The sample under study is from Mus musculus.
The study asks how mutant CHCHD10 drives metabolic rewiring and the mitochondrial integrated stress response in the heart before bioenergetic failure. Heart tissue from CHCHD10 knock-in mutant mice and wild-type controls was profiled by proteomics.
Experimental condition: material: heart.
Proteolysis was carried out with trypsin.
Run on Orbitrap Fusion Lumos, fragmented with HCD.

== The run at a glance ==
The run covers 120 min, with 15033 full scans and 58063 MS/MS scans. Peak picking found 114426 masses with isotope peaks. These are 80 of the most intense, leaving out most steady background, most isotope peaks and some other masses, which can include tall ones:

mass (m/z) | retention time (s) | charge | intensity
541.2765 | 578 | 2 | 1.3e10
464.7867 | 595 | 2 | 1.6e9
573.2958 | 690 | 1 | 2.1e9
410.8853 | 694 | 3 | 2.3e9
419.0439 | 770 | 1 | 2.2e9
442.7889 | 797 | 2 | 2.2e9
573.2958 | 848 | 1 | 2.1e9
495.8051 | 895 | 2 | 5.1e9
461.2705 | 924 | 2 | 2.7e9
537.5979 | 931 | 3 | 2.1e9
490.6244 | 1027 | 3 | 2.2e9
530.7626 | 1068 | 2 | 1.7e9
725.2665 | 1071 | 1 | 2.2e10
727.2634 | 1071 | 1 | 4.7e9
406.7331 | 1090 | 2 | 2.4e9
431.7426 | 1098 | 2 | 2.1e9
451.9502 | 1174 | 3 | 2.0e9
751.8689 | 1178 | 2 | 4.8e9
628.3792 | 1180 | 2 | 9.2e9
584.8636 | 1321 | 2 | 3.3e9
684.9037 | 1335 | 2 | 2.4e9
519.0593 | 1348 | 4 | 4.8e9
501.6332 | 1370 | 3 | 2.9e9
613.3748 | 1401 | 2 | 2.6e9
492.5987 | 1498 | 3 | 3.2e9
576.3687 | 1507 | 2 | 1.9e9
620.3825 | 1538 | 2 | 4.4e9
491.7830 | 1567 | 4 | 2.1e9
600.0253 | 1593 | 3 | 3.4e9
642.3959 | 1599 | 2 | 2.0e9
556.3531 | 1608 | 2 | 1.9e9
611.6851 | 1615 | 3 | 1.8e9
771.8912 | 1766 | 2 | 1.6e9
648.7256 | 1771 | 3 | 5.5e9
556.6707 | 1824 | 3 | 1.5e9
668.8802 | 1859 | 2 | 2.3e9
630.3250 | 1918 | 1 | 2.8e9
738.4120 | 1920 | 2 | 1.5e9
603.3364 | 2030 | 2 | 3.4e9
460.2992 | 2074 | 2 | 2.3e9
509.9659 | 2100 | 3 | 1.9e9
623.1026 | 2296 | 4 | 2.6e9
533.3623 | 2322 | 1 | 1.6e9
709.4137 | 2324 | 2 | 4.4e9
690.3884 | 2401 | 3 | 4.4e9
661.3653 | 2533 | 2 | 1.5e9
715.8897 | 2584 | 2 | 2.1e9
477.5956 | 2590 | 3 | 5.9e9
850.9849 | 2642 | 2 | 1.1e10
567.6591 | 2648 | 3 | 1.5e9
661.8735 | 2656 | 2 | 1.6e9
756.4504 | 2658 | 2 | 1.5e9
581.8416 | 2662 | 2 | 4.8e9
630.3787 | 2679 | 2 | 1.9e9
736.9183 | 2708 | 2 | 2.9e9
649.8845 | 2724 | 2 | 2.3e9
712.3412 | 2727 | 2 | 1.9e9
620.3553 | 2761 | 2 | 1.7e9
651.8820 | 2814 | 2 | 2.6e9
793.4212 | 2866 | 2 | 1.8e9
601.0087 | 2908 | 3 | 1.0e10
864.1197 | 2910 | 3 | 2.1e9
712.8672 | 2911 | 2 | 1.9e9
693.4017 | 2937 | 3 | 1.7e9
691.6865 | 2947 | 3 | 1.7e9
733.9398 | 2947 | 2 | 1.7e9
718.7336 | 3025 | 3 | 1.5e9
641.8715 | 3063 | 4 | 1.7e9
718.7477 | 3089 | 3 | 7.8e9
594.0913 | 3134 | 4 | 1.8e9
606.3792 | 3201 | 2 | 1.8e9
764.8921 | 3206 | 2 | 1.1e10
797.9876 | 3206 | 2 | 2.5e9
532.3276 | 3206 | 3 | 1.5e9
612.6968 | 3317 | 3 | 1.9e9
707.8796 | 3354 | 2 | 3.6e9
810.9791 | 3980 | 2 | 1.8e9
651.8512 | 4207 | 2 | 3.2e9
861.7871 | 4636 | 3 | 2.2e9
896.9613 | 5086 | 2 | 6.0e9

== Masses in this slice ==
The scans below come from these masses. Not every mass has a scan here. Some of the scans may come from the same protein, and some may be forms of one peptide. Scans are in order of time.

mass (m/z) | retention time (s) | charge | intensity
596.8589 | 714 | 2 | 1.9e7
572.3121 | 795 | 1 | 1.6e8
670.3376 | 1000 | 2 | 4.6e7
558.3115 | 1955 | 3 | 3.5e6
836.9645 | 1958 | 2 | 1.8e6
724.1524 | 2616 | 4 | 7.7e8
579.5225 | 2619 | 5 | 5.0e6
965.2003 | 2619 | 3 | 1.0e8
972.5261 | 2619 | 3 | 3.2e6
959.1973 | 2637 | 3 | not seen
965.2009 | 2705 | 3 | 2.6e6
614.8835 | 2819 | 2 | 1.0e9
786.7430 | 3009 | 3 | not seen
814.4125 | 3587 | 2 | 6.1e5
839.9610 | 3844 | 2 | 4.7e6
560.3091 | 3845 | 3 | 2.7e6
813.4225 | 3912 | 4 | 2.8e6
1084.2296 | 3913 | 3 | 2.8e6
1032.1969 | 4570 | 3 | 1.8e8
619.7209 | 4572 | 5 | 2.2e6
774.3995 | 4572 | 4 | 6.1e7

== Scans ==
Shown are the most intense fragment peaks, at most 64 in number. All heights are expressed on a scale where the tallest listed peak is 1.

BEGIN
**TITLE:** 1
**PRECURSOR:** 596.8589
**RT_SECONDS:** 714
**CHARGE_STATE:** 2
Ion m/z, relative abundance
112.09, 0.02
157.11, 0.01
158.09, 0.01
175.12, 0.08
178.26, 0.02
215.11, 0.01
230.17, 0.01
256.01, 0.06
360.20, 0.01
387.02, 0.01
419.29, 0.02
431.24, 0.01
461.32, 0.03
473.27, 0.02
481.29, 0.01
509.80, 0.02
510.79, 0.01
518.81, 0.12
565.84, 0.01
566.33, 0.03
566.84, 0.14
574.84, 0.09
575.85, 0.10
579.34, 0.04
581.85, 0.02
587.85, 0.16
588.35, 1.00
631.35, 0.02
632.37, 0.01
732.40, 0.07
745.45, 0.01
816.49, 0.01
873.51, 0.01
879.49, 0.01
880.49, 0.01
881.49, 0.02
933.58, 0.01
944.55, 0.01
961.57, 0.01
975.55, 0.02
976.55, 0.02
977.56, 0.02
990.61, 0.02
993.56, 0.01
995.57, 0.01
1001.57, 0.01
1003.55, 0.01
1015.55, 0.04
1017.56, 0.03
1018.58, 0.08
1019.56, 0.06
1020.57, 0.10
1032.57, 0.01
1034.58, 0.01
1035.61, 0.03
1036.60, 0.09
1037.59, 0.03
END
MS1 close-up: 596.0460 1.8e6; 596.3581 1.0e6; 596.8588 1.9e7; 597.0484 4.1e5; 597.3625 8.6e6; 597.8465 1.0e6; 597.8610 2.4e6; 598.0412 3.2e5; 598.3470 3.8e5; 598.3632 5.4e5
Fragment ions: 175.12: y1, 360.20: y4, 431.24: y5, 631.35: y7, 732.40: y8, 461.32: b1, 961.57: b7, 481.29: b7++, 509.80: b8++, 157.11: y1-H2O, 158.09: y1-NH3, 215.11: y2-NH3, 632.37: b3-NH3, 745.45: b4-NH3, 816.49: b5-NH3, 873.51: b6-NH3, 944.55: b7-NH3, 1001.57: b8-NH3, 933.58: a7, 587.85: p-H2O++, 588.35: p-NH3++, 112.09: immonium R-NH3
Sequences that fit: {"[+304.2071]-RTSLAGAGR": 0.99}

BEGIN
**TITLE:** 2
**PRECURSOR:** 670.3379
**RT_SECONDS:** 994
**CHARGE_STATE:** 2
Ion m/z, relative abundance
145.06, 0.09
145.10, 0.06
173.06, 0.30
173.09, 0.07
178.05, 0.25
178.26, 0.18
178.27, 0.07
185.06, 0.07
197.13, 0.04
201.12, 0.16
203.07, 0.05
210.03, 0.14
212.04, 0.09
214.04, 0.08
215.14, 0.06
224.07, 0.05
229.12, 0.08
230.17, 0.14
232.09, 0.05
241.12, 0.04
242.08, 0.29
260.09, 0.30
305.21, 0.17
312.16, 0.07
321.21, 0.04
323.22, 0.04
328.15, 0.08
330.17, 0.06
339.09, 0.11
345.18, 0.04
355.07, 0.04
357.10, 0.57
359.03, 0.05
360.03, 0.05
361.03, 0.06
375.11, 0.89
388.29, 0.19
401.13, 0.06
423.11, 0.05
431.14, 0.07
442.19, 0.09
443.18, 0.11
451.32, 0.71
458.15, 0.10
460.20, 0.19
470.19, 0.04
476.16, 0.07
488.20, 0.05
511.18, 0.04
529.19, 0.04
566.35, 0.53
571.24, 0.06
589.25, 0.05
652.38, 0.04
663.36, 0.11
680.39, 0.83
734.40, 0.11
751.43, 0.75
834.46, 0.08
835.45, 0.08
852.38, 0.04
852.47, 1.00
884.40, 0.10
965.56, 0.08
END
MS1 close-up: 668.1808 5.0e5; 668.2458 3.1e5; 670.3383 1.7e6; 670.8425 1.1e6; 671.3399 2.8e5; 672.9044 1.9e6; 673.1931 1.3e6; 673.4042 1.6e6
Fragment ions: 451.32: y1, 566.35: y2, 680.39: y3, 751.43: y4, 852.47: y5, 965.56: y6, 173.06: b2, 260.09: b3, 375.11: b4, 488.20: b5, 589.25: b6, 663.36: y3-NH3, 734.40: y4-NH3, 834.46: y5-H2O, 835.45: y5-NH3, 242.08: b3-H2O, 357.10: b4-H2O, 470.19: b5-H2O, 571.24: b6-H2O, 145.06: a2, 232.09: a3, 460.20: a5, 145.10: int(TA-CO), 173.09: int(TA), 185.06: int(SD-H2O), 197.13: int(IT-H2O), 201.12: int(DI-CO), 203.07: int(SD), 215.14: int(IT), 229.12: int(DI), 312.16: int(DIT-H2O), 330.17: int(DIT), 305.21: cleaved tag
Sequences that fit: {"DGSDITANDK[+304.2071]": 0.99}

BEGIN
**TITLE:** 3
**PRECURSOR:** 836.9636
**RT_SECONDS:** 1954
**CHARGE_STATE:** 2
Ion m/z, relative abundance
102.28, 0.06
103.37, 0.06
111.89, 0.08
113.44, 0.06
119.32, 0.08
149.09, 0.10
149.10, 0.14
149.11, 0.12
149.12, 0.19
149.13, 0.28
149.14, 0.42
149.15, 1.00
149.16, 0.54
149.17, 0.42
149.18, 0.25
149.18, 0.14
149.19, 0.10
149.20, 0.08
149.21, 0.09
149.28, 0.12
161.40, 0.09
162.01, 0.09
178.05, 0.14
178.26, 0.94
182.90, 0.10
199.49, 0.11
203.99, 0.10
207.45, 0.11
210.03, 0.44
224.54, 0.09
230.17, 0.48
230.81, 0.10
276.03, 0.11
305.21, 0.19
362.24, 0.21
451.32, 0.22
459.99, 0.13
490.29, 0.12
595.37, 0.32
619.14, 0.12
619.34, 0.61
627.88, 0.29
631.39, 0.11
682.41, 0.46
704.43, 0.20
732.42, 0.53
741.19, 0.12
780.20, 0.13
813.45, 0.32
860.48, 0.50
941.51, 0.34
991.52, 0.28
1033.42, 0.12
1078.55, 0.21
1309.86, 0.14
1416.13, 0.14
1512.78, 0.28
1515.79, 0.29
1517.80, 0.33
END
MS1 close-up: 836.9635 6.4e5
Fragment ions: 451.32: y1, 595.37: y3, 682.41: y4, 813.45: y5, 941.51: y6, 362.24: b1, 490.29: b2, 619.34: b3, 732.42: b4, 860.48: b5, 991.52: b6, 1078.55: b7, 704.43: a4, 305.21: cleaved tag
Sequences that fit: {"[+304.2071]-GQEIQMSGSK[+304.2071]": 0.99}

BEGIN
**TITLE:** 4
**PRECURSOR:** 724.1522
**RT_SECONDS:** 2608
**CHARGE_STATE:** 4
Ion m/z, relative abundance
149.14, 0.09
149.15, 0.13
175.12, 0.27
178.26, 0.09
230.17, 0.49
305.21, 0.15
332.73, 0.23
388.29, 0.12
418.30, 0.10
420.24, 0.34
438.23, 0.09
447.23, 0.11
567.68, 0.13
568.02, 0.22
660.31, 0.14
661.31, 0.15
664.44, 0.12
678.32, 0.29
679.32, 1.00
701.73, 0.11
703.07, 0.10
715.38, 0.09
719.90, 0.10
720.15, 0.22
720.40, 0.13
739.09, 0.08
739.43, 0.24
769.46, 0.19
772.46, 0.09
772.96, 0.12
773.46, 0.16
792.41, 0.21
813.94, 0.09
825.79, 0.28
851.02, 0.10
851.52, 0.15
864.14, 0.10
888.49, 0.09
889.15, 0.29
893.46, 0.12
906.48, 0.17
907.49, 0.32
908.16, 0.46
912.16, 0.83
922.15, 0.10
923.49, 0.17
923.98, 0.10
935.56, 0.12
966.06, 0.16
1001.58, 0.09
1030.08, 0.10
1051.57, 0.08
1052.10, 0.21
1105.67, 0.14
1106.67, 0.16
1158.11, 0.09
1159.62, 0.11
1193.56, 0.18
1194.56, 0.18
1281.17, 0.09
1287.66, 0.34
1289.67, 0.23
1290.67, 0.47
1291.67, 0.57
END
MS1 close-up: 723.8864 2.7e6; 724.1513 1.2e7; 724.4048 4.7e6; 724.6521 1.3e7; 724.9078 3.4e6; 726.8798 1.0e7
Fragment ions: 175.12: y1, 664.44: y3, 332.73: y3++, 935.56: y6, 1105.67: y8, 851.02: y10++, 567.68: y10+++, 739.09: y15+++, 420.24: b1, 679.32: b4, 792.41: b5, 893.46: b6, 1193.56: b9, 661.31: b4-H2O, 719.90: p-NH3++++, 305.21: cleaved tag, 568.02: y10+++ iso1, 720.15: p-NH3++++ iso1, 720.40: p-NH3++++ iso2, 851.52: y10++ iso1, 1106.67: y8 iso1, 1194.56: b9 iso1
Sequences that fit: {"[+304.2071]-DGSDITANDK[+304.2071]YGLAAEGK[+304.2071]R": 0.99}

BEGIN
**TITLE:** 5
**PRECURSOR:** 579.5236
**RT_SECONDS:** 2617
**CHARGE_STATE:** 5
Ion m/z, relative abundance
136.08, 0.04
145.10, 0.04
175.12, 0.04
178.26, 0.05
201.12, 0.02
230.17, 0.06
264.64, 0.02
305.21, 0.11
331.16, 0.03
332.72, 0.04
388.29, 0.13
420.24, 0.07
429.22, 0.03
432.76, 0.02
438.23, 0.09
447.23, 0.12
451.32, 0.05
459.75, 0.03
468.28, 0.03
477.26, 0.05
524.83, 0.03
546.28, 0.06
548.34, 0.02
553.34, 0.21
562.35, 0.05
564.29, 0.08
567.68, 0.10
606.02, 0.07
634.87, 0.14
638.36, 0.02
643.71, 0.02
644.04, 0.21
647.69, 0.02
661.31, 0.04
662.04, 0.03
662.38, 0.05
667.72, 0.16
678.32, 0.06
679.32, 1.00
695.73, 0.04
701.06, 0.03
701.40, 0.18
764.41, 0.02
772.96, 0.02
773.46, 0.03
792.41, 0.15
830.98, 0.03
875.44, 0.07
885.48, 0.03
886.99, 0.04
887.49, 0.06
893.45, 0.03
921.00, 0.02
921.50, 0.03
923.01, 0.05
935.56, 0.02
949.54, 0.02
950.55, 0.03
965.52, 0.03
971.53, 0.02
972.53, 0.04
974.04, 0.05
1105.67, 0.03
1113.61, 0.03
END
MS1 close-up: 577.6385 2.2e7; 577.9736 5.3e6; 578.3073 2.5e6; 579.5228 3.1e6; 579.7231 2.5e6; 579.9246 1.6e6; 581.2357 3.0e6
Same neutral mass as scan 4, at another charge and at about the same time. Shared peaks include that scan's b4, b5, b6, y1, y3++, y6, y8 and y10+++.
Fragment ions: 175.12: y1, 332.72: y3++, 432.76: y5++, 935.56: y6, 468.28: y6++, 524.83: y7++, 1105.67: y8, 553.34: y8++, 634.87: y9++, 567.68: y10+++, 606.02: y11+++, 644.04: y12+++, 667.72: y13+++, 701.40: y14+++, 420.24: b1, 477.26: b2, 564.29: b3, 679.32: b4, 792.41: b5, 893.45: b6, 546.28: b3-H2O, 661.31: b4-H2O, 875.44: b6-H2O, 764.41: a5, 548.34: int(DK[+304.2071]), 662.38: int(NDK[+304.2071]), 136.08: immonium Y, 305.21: cleaved tag
Sequences that fit: {"[+304.2071]-DGSDITANDK[+304.2071]YGLAAEGK[+304.2071]R": 0.99}

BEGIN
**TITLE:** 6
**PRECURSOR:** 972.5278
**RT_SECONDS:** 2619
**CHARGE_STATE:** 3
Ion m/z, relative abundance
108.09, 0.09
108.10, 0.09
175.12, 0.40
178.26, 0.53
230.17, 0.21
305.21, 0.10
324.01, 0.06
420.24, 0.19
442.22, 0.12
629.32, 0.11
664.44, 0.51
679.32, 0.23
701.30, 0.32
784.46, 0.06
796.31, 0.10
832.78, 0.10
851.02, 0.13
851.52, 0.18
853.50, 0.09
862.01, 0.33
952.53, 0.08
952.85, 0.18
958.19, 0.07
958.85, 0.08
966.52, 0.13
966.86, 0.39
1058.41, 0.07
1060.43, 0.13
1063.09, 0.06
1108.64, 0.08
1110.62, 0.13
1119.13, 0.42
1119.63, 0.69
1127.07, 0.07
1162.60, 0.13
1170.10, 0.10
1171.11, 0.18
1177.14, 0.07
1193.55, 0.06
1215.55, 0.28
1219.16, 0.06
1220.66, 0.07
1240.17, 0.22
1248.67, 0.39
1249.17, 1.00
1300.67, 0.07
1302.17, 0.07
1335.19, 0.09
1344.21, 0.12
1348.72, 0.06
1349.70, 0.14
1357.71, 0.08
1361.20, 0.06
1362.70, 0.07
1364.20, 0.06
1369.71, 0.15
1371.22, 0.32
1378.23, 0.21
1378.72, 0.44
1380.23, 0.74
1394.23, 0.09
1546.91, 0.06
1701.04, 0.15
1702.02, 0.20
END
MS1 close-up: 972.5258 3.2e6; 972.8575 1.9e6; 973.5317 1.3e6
Fragment ions: 175.12: y1, 664.44: y3, 1701.04: y10, 851.02: y10++, 1119.13: y15++, 1248.67: y18++, 832.78: y18+++, 420.24: b1, 679.32: b4, 1215.55: b9, 1371.22: b18++, 1110.62: y15-NH3++, 1240.17: y18-NH3++, 966.52: p-H2O+++, 966.86: p-NH3+++, 305.21: cleaved tag, 851.52: y10++ iso1, 1119.63: y15++ iso1, 1249.17: y18++ iso1
Sequences that fit: {"[+304.2071]-DGSDITANDK[+304.2071]YGLAAEGK[+304.2071]R with a sodium ion in place of a proton (+21.982 Da) (unlocalised)": 0.40}

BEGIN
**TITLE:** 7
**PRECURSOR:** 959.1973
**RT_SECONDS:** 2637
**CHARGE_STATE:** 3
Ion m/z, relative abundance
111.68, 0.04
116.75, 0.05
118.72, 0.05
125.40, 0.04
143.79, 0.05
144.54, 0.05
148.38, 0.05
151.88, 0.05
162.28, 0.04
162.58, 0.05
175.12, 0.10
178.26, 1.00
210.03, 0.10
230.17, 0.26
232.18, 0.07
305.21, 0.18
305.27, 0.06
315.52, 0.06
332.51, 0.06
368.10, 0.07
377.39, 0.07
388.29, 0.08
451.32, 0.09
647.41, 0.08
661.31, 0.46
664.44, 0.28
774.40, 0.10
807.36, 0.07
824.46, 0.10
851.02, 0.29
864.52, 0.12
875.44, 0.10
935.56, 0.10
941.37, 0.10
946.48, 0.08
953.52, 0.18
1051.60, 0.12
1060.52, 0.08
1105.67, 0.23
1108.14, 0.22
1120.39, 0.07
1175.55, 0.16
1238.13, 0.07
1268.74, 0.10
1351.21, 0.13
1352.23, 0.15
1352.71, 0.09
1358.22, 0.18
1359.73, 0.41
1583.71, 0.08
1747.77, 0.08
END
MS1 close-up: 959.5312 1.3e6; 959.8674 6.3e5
Fragment ions: 175.12: y1, 664.44: y3, 864.52: y5, 935.56: y6, 1105.67: y8, 1268.74: y9, 851.02: y10++, 1051.60: y14++, 1108.14: y15++, 661.31: b4, 774.40: b5, 875.44: b6, 946.48: b7, 1060.52: b8, 1175.55: b9, 647.41: y3-NH3, 953.52: p-NH3+++, 305.21: cleaved tag
Sequences that fit: {"[+304.2071]-D[-18.0106]GSDITANDK[+304.2071]YGLAAEGK[+304.2071]R": 0.35, "[+304.2071]-DGSD[-18.0106]ITANDK[+304.2071]YGLAAEGK[+304.2071]R": 0.35, "[+304.2071]-DGS[-18.0106]DITANDK[+304.2071]YGLAAEGK[+304.2071]R": 0.20}
The doubt is over which residue is modified.

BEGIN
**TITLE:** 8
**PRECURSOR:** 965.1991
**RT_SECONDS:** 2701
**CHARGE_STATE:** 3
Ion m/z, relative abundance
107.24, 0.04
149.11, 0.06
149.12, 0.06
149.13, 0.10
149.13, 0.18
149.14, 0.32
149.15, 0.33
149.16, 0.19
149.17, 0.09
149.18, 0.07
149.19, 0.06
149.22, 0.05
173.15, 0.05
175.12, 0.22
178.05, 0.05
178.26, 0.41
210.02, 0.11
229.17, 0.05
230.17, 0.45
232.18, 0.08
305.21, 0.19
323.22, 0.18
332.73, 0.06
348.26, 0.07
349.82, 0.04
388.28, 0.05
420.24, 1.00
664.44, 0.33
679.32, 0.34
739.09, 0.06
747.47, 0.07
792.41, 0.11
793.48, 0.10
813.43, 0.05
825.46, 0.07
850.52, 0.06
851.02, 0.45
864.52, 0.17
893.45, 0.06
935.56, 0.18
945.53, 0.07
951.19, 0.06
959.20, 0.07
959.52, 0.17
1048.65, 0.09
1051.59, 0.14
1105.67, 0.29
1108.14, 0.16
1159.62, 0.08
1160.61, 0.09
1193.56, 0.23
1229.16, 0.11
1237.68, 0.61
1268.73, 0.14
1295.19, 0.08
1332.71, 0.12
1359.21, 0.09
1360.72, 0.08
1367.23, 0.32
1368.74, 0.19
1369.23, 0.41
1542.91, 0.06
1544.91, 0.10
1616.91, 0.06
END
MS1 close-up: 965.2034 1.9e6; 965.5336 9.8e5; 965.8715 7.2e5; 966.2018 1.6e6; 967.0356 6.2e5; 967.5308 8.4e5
Same neutral mass as scan 4, at another charge, but 2 min later. Recurring here: scan 4's b6, b9, y1, y3, y3++, y6, y8 and y10++.
Fragment ions: 175.12: y1, 664.44: y3, 332.73: y3++, 793.48: y4, 864.52: y5, 935.56: y6, 1048.65: y7, 1105.67: y8, 1268.73: y9, 851.02: y10++, 1051.59: y14++, 1108.14: y15++, 1237.68: y18++, 825.46: y18+++, 420.24: b1, 679.32: b4, 792.41: b5, 893.45: b6, 1193.56: b9, 813.43: b10++, 1229.16: y18-NH3++, 959.20: p-H2O+++, 959.52: p-NH3+++, 305.21: cleaved tag
Sequences that fit: {"[+304.2071]-DGSDITANDK[+304.2071]YGLAAEGK[+304.2071]R": 0.99}

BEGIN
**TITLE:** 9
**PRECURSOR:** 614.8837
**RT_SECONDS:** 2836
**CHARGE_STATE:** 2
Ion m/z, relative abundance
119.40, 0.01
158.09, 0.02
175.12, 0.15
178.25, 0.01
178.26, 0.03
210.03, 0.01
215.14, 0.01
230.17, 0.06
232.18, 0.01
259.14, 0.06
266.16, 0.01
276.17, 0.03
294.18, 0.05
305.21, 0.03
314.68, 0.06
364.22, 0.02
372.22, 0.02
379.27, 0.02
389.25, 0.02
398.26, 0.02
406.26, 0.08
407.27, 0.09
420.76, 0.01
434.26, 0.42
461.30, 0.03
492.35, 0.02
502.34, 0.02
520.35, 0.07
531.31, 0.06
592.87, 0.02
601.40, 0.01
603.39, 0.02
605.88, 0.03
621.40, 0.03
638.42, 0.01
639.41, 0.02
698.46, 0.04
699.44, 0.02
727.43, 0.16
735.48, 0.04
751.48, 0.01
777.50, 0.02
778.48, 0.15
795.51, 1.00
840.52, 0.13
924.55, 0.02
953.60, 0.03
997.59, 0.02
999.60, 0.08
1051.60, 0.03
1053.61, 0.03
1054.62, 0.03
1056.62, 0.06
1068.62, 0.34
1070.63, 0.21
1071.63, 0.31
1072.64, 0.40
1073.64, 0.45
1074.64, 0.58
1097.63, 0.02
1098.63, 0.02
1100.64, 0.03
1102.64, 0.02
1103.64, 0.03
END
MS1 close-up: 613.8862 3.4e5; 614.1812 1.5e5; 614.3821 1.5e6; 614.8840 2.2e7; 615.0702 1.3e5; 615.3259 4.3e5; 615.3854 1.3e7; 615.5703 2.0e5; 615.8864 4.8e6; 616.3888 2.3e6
Fragment ions: 175.12: y1, 276.17: y2, 389.25: y3, 502.34: y4, 601.40: y5, 698.46: y6, 795.51: y7, 398.26: y7++, 434.26: b1, 531.31: b2, 727.43: b4, 840.52: b5, 953.60: b6, 158.09: y1-NH3, 259.14: y2-NH3, 372.22: y3-NH3, 777.50: y7-H2O, 778.48: y7-NH3, 406.26: a1, 699.44: a4, 605.88: p-H2O++, 215.14: int(IT), 294.18: int(PPV), 407.27: int(PPVL), 520.35: int(PPVLI), 621.40: int(PPVLIT), 305.21: cleaved tag
Sequences that fit: {"[+304.2071]-EPPVLITR": 0.99}

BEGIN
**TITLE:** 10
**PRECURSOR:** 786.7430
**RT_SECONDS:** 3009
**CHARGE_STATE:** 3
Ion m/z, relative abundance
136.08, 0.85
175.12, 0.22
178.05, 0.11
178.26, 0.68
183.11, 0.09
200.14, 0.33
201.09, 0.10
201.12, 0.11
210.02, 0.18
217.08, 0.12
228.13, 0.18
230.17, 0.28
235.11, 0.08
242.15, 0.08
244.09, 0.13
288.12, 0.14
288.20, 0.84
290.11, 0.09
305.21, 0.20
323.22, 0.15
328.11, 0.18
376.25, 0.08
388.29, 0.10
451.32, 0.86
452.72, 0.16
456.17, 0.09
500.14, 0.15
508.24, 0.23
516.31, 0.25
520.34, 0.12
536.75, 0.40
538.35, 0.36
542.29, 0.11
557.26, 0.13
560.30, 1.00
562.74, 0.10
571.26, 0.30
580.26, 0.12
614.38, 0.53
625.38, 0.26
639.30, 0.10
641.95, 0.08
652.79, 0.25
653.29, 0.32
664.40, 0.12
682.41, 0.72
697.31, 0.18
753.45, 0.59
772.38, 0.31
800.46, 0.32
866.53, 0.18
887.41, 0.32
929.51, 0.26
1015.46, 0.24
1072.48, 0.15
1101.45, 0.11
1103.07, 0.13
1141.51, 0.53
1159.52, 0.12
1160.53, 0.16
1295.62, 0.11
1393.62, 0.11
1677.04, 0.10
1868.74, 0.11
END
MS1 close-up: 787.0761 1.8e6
Fragment ions: 451.32: y1, 538.35: y2, 625.38: y3, 682.41: y4, 753.45: y5, 866.53: y6, 560.30: b3, 772.38: b5, 887.41: b6, 1015.46: b7, 1072.48: b8, 1159.52: b9, 1393.62: b11, 520.34: y2-H2O, 664.40: y4-H2O, 542.29: b3-H2O, 1141.51: b9-H2O, 235.11: int(YA), 242.15: int(IAG), 244.09: int(DQ), 328.11: int(PDD), 456.17: int(PDDQ), 136.08: immonium Y, 305.21: cleaved tag, 1160.53: b9 iso1
Sequences that fit: {"[+304.2071]-D[-18.0106]ASPDDQGSYAVIAGSSK[+304.2071]": 0.55, "[+304.2071]-DAS[-18.0106]PDDQGSYAVIAGSSK[+304.2071]": 0.30}
The doubt is over which residue is modified.

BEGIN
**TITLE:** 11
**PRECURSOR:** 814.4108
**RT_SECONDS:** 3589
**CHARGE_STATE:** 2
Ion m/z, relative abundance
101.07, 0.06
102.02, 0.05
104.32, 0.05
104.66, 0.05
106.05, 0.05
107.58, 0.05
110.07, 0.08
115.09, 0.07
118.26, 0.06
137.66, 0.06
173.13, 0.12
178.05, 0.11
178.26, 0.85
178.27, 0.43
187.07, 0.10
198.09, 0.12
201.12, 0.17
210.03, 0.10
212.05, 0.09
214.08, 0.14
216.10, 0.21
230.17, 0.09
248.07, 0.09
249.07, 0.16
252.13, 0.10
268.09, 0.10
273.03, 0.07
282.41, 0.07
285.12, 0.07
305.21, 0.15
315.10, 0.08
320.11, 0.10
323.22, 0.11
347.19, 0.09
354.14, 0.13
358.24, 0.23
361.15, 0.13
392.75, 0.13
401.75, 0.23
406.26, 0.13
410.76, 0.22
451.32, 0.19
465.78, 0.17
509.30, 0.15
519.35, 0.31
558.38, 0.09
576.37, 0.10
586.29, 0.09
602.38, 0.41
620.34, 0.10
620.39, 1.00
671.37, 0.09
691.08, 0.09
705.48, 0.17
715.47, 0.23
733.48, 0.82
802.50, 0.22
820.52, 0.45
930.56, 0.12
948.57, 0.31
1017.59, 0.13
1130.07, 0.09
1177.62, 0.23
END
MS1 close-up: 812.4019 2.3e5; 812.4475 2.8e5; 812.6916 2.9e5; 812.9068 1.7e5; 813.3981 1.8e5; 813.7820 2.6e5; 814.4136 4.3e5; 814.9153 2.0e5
Fragment ions: 249.07: y2, 320.11: y3, 406.26: b1, 519.35: b2, 620.39: b3, 733.48: b4, 820.52: b5, 948.57: b6, 602.38: b3-H2O, 715.47: b4-H2O, 802.50: b5-H2O, 930.56: b6-H2O, 1177.62: b8-H2O, 705.48: a4, 173.13: int(IS-CO), 187.07: int(AD), 198.09: int(SQ-H2O), 201.12: int(IS), 216.10: int(SQ), 248.07: int(C[+57.0215]S), 361.15: int(C[+57.0215]SL), 101.07: immonium Q, 305.21: cleaved tag
Sequences that fit: {"[+304.2071]-TLTISQC[+57.0215]SLADD": 0.99}

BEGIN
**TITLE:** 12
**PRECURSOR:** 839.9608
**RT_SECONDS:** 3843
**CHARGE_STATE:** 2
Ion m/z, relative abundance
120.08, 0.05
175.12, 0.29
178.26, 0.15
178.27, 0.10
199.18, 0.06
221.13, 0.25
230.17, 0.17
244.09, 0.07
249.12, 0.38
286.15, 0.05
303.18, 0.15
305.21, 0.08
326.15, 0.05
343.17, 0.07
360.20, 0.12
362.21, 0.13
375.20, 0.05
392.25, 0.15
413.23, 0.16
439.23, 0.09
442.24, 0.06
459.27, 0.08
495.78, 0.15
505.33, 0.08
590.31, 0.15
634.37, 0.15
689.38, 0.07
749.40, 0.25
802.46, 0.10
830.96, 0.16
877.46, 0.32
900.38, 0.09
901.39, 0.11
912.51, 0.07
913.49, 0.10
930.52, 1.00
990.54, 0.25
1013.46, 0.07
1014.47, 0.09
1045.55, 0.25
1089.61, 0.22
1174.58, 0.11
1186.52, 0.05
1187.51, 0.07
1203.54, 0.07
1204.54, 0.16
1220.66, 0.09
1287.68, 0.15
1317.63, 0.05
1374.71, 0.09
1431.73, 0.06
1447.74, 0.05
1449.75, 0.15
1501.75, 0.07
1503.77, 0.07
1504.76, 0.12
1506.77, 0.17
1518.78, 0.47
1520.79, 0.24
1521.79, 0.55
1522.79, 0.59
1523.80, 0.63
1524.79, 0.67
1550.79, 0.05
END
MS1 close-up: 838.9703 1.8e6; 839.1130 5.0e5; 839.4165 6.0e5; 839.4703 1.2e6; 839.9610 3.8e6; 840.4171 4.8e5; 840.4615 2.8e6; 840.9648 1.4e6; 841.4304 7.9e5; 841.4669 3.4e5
Fragment ions: 175.12: y1, 303.18: y2, 360.20: y3, 459.27: y4, 590.31: y5, 689.38: y6, 802.46: y7, 930.52: y8, 1045.55: y9, 1174.58: y10, 1287.68: y11, 392.25: b1, 505.33: b2, 634.37: b3, 749.40: b4, 877.46: b5, 990.54: b6, 1089.61: b7, 1220.66: b8, 286.15: y2-NH3, 343.17: y3-NH3, 442.24: y4-NH3, 913.49: y8-NH3, 830.96: p-H2O++, 305.21: cleaved tag
Sequences that fit: {"[+304.2071]-SLEDQLVMVGQR": 0.99}

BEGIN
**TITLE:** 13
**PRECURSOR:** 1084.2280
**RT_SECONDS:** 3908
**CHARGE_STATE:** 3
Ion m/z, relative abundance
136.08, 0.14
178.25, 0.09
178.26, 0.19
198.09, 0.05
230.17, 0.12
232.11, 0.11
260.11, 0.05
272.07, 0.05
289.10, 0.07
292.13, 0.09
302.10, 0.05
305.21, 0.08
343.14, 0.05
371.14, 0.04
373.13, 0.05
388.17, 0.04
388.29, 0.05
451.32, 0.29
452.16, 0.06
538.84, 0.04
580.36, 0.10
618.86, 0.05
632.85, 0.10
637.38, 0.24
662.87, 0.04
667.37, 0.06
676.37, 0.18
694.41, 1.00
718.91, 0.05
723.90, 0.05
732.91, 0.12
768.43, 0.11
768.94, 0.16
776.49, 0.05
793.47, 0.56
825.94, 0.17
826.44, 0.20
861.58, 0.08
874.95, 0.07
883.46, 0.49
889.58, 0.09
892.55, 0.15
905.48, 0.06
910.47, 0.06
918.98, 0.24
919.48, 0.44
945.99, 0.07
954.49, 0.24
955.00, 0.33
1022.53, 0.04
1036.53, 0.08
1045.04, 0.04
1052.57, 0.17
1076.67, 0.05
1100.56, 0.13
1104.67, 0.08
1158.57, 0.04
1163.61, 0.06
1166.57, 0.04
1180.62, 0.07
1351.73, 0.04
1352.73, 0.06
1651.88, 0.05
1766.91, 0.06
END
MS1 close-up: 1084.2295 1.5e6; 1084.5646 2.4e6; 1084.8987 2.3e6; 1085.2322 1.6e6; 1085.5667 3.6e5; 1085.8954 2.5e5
Fragment ions: 451.32: y1, 580.36: y2, 637.38: y3, 694.41: y4, 793.47: y5, 892.55: y6, 1052.57: y7, 776.49: b4, 889.58: b5, 1104.67: b7, 632.85: b8++, 1351.73: b9, 676.37: b9++, 732.91: b10++, 768.43: b11++, 825.94: b12++, 883.46: b13++, 918.98: b14++, 954.49: b15++, 1163.61: y8-NH3, 667.37: b9-H2O++, 723.90: b10-H2O++, 874.95: b13-NH3++, 910.47: b14-NH3++, 861.58: a5, 1076.67: a7, 232.11: int(C[+57.0215]V-CO), 260.11: int(C[+57.0215]V), 289.10: int(QC[+57.0215]), 292.13: int(YQ), 302.10: int(ADD), 373.13: int(ADDA), 388.17: int(QC[+57.0215]V), 452.16: int(YQC[+57.0215]), 136.08: immonium Y, 305.21: cleaved tag, 768.94: b11++ iso1, 826.44: b12++ iso1, 919.48: b14++ iso1, 955.00: b15++ iso1, 1352.73: b9 iso1
Sequences that fit: {"[+304.2071]-RTLTISQC[+57.0215]SLADDAAYQC[+57.0215]VVGGEK[+304.2071]": 0.99}

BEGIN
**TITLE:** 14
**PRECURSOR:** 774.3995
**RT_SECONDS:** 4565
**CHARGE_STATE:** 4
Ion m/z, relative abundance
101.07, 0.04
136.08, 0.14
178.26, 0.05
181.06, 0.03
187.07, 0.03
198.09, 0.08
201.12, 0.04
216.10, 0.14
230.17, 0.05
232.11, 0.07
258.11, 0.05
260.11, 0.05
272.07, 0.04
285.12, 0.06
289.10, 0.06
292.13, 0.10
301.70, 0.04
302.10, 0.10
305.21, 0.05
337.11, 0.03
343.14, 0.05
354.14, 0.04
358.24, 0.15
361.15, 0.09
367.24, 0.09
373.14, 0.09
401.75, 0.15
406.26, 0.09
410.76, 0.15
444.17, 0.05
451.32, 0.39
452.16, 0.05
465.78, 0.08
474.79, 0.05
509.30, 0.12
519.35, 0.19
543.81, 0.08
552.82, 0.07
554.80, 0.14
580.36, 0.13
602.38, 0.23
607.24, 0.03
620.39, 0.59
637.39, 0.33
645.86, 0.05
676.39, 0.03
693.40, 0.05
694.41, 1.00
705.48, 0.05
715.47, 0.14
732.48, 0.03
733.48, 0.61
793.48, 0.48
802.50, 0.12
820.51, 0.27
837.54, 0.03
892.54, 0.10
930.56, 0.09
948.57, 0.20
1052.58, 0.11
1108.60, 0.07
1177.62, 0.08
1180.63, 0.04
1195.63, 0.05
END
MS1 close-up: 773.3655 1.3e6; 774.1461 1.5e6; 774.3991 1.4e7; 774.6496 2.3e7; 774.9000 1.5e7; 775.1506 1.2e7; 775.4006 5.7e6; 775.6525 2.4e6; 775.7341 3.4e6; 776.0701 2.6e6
Against scan 13, the neutral mass is about 156.09 Da lighter. Recurring here: scan 13's y1, y2, y3, y4, y5, y6 and y7. Shifted by that mass: that scan's b4 to 620.39 (b3 here), b5 to 733.48 (b4 here), b7 to 948.57 (b6 here), b9 to 1195.63 (b8 here).
Fragment ions: 451.32: y1, 580.36: y2, 637.39: y3, 694.41: y4, 793.48: y5, 892.54: y6, 1052.58: y7, 1180.63: y8, 406.26: b1, 519.35: b2, 620.39: b3, 733.48: b4, 820.51: b5, 948.57: b6, 1108.60: b7, 1195.63: b8, 676.39: y4-H2O, 602.38: b3-H2O, 715.47: b4-H2O, 802.50: b5-H2O, 930.56: b6-H2O, 1177.62: b8-H2O, 705.48: a4, 187.07: int(AD), 198.09: int(SQ-H2O), 201.12: int(IS), 216.10: int(SQ), 232.11: int(C[+57.0215]V-CO), 258.11: int(DAA), 260.11: int(C[+57.0215]V), 289.10: int(QC[+57.0215]), 292.13: int(YQ), 302.10: int(ADD), 343.14: int(C[+57.0215]SL-H2O), 361.15: int(C[+57.0215]SL), 373.14: int(ADDA), 452.16: int(YQC[+57.0215]), 101.07: immonium Q, 136.08: immonium Y, 305.21: cleaved tag
Sequences that fit: {"[+304.2071]-TLTISQC[+57.0215]SLADDAAYQC[+57.0215]VVGGEK[+304.2071]": 0.99}

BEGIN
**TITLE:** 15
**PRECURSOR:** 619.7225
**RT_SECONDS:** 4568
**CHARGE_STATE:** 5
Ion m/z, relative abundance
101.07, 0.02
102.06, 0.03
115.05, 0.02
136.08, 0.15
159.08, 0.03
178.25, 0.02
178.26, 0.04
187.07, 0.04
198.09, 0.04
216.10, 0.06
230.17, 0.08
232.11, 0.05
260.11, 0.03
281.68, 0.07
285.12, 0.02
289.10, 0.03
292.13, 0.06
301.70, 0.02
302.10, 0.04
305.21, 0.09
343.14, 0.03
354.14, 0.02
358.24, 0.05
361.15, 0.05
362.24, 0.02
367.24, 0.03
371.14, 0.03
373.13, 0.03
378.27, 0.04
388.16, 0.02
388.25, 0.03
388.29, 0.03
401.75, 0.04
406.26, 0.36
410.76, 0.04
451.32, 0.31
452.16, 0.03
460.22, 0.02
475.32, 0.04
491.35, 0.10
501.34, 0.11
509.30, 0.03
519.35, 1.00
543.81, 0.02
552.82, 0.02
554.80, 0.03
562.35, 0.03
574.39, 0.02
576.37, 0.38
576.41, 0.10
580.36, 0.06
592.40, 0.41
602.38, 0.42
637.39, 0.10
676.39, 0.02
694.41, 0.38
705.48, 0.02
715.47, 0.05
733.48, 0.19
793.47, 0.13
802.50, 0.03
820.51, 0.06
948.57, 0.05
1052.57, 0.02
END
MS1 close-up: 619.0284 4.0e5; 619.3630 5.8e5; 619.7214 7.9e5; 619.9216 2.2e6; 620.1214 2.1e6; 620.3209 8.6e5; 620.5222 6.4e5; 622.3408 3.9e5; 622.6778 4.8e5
Same neutral mass as scan 14, in a different charge state and at about the same time. Recurring here: that scan's b5, b6, y1, y2, y3, y4, y5 and y7.
Fragment ions: 451.32: y1, 580.36: y2, 637.39: y3, 694.41: y4, 793.47: y5, 1052.57: y7, 406.26: b1, 519.35: b2, 733.48: b4, 820.51: b5, 948.57: b6, 562.35: y2-H2O, 281.68: y2-H2O++, 676.39: y4-H2O, 501.34: b2-H2O, 602.38: b3-H2O, 715.47: b4-H2O, 802.50: b5-H2O, 378.27: a1, 491.35: a2, 592.40: a3, 705.48: a4, 115.05: int(GG), 159.08: int(AD-CO), 187.07: int(AD), 198.09: int(SQ-H2O), 216.10: int(SQ), 232.11: int(C[+57.0215]V-CO), 260.11: int(C[+57.0215]V), 289.10: int(QC[+57.0215]), 292.13: int(YQ), 302.10: int(ADD), 343.14: int(C[+57.0215]SL-H2O), 361.15: int(C[+57.0215]SL), 373.13: int(ADDA), 388.16: int(QC[+57.0215]V), 452.16: int(YQC[+57.0215]), 101.07: immonium Q, 102.06: immonium E, 136.08: immonium Y, 305.21: cleaved tag
Sequences that fit: {"[+304.2071]-TLTISQC[+57.0215]SLADDAAYQC[+57.0215]VVGGEK[+304.2071]": 0.99}

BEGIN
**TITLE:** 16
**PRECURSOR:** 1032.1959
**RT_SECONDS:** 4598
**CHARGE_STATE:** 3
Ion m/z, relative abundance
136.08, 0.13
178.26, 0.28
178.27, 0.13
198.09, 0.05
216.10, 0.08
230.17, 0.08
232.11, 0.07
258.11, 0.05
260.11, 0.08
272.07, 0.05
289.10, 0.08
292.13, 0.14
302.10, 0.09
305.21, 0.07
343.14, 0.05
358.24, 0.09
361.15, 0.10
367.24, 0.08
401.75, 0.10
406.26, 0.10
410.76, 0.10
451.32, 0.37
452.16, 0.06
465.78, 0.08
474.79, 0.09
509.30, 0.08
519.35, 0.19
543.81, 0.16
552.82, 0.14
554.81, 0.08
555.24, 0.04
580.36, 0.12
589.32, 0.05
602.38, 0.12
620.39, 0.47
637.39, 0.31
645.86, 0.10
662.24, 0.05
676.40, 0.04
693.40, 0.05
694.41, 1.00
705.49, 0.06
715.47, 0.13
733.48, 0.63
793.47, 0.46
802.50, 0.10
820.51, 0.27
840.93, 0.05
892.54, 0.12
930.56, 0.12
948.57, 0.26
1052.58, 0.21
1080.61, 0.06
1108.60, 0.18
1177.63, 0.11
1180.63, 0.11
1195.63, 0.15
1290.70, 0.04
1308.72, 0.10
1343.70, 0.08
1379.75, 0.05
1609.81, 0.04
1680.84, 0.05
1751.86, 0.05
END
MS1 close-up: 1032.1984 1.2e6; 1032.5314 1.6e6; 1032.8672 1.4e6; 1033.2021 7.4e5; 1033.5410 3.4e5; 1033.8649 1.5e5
The same neutral mass as scan 14, at another charge. Recurring here: that scan's y1, y2, y3, y4, y5, y6, y7 and y8.
Fragment ions: 451.32: y1, 580.36: y2, 637.39: y3, 694.41: y4, 793.47: y5, 892.54: y6, 1052.58: y7, 1180.63: y8, 1343.70: y9, 406.26: b1, 519.35: b2, 620.39: b3, 733.48: b4, 820.51: b5, 948.57: b6, 1108.60: b7, 1195.63: b8, 1308.72: b9, 1379.75: b10, 1609.81: b12, 1680.84: b13, 676.40: y4-H2O, 602.38: b3-H2O, 715.47: b4-H2O, 802.50: b5-H2O, 930.56: b6-H2O, 1177.63: b8-H2O, 1290.70: b9-H2O, 705.49: a4, 1080.61: a7, 198.09: int(SQ-H2O), 216.10: int(SQ), 232.11: int(C[+57.0215]V-CO), 258.11: int(DAA), 260.11: int(C[+57.0215]V), 289.10: int(QC[+57.0215]), 292.13: int(YQ), 302.10: int(ADD), 343.14: int(C[+57.0215]SL-H2O), 361.15: int(C[+57.0215]SL), 452.16: int(YQC[+57.0215]), 136.08: immonium Y, 305.21: cleaved tag
Sequences that fit: {"[+304.2071]-TLTISQC[+57.0215]SLADDAAYQC[+57.0215]VVGGEK[+304.2071]": 0.99}

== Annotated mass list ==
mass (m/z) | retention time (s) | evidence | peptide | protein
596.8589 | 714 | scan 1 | [+304.2071]-RTSLAGAGR | Mybpc3
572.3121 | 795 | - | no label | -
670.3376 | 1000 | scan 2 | DGSDITANDK[+304.2071] | Mybpc3
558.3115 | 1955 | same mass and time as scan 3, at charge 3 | [+304.2071]-GQEIQMSGSK[+304.2071] | Mybpc3
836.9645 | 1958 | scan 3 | [+304.2071]-GQEIQMSGSK[+304.2071] | Mybpc3
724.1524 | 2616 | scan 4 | [+304.2071]-DGSDITANDK[+304.2071]YGLAAEGK[+304.2071]R | Mybpc3
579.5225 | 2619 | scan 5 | [+304.2071]-DGSDITANDK[+304.2071]YGLAAEGK[+304.2071]R | Mybpc3
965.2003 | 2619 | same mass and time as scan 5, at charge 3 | [+304.2071]-DGSDITANDK[+304.2071]YGLAAEGK[+304.2071]R | Mybpc3
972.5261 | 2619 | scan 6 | [+304.2071]-DGSDITANDK[+304.2071]YGLAAEGK[+304.2071]R with a sodium ion in place of a proton (+21.982 Da) (unlocalised) (only a guess) | Mybpc3, if the peptide is right
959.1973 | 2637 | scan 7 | [+304.2071]-D[-18.0106]GSDITANDK[+304.2071]YGLAAEGK[+304.2071]R (site uncertain) | Mybpc3
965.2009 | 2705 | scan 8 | [+304.2071]-DGSDITANDK[+304.2071]YGLAAEGK[+304.2071]R | Mybpc3
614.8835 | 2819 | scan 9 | [+304.2071]-EPPVLITR | Mybpc3
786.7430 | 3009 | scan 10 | [+304.2071]-D[-18.0106]ASPDDQGSYAVIAGSSK[+304.2071] (site uncertain) | Mybpc3
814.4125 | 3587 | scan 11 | [+304.2071]-TLTISQC[+57.0215]SLADD | Mybpc3
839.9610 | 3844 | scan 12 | [+304.2071]-SLEDQLVMVGQR | Mybpc3
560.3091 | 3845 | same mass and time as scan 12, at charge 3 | [+304.2071]-SLEDQLVMVGQR | Mybpc3
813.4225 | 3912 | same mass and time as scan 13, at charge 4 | [+304.2071]-RTLTISQC[+57.0215]SLADDAAYQC[+57.0215]VVGGEK[+304.2071] | Mybpc3
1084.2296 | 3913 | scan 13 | [+304.2071]-RTLTISQC[+57.0215]SLADDAAYQC[+57.0215]VVGGEK[+304.2071] | Mybpc3
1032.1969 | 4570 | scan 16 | [+304.2071]-TLTISQC[+57.0215]SLADDAAYQC[+57.0215]VVGGEK[+304.2071] | Mybpc3
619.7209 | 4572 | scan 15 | [+304.2071]-TLTISQC[+57.0215]SLADDAAYQC[+57.0215]VVGGEK[+304.2071] | Mybpc3
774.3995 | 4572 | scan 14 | [+304.2071]-TLTISQC[+57.0215]SLADDAAYQC[+57.0215]VVGGEK[+304.2071] | Mybpc3

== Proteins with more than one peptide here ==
- Scans 1, 2, 3, 4, 5, 7, 8, 9, 10, 11, 12, 13, 14, 15 and 16: 10 peptides of Myosin-binding protein C, cardiac-type (Mybpc3, O70468). These scans cover residues 45-63, 70-87, 271-279, 396-405, 415-438 and 447-466 of its 1270 residues. Scan 6 may belong here too.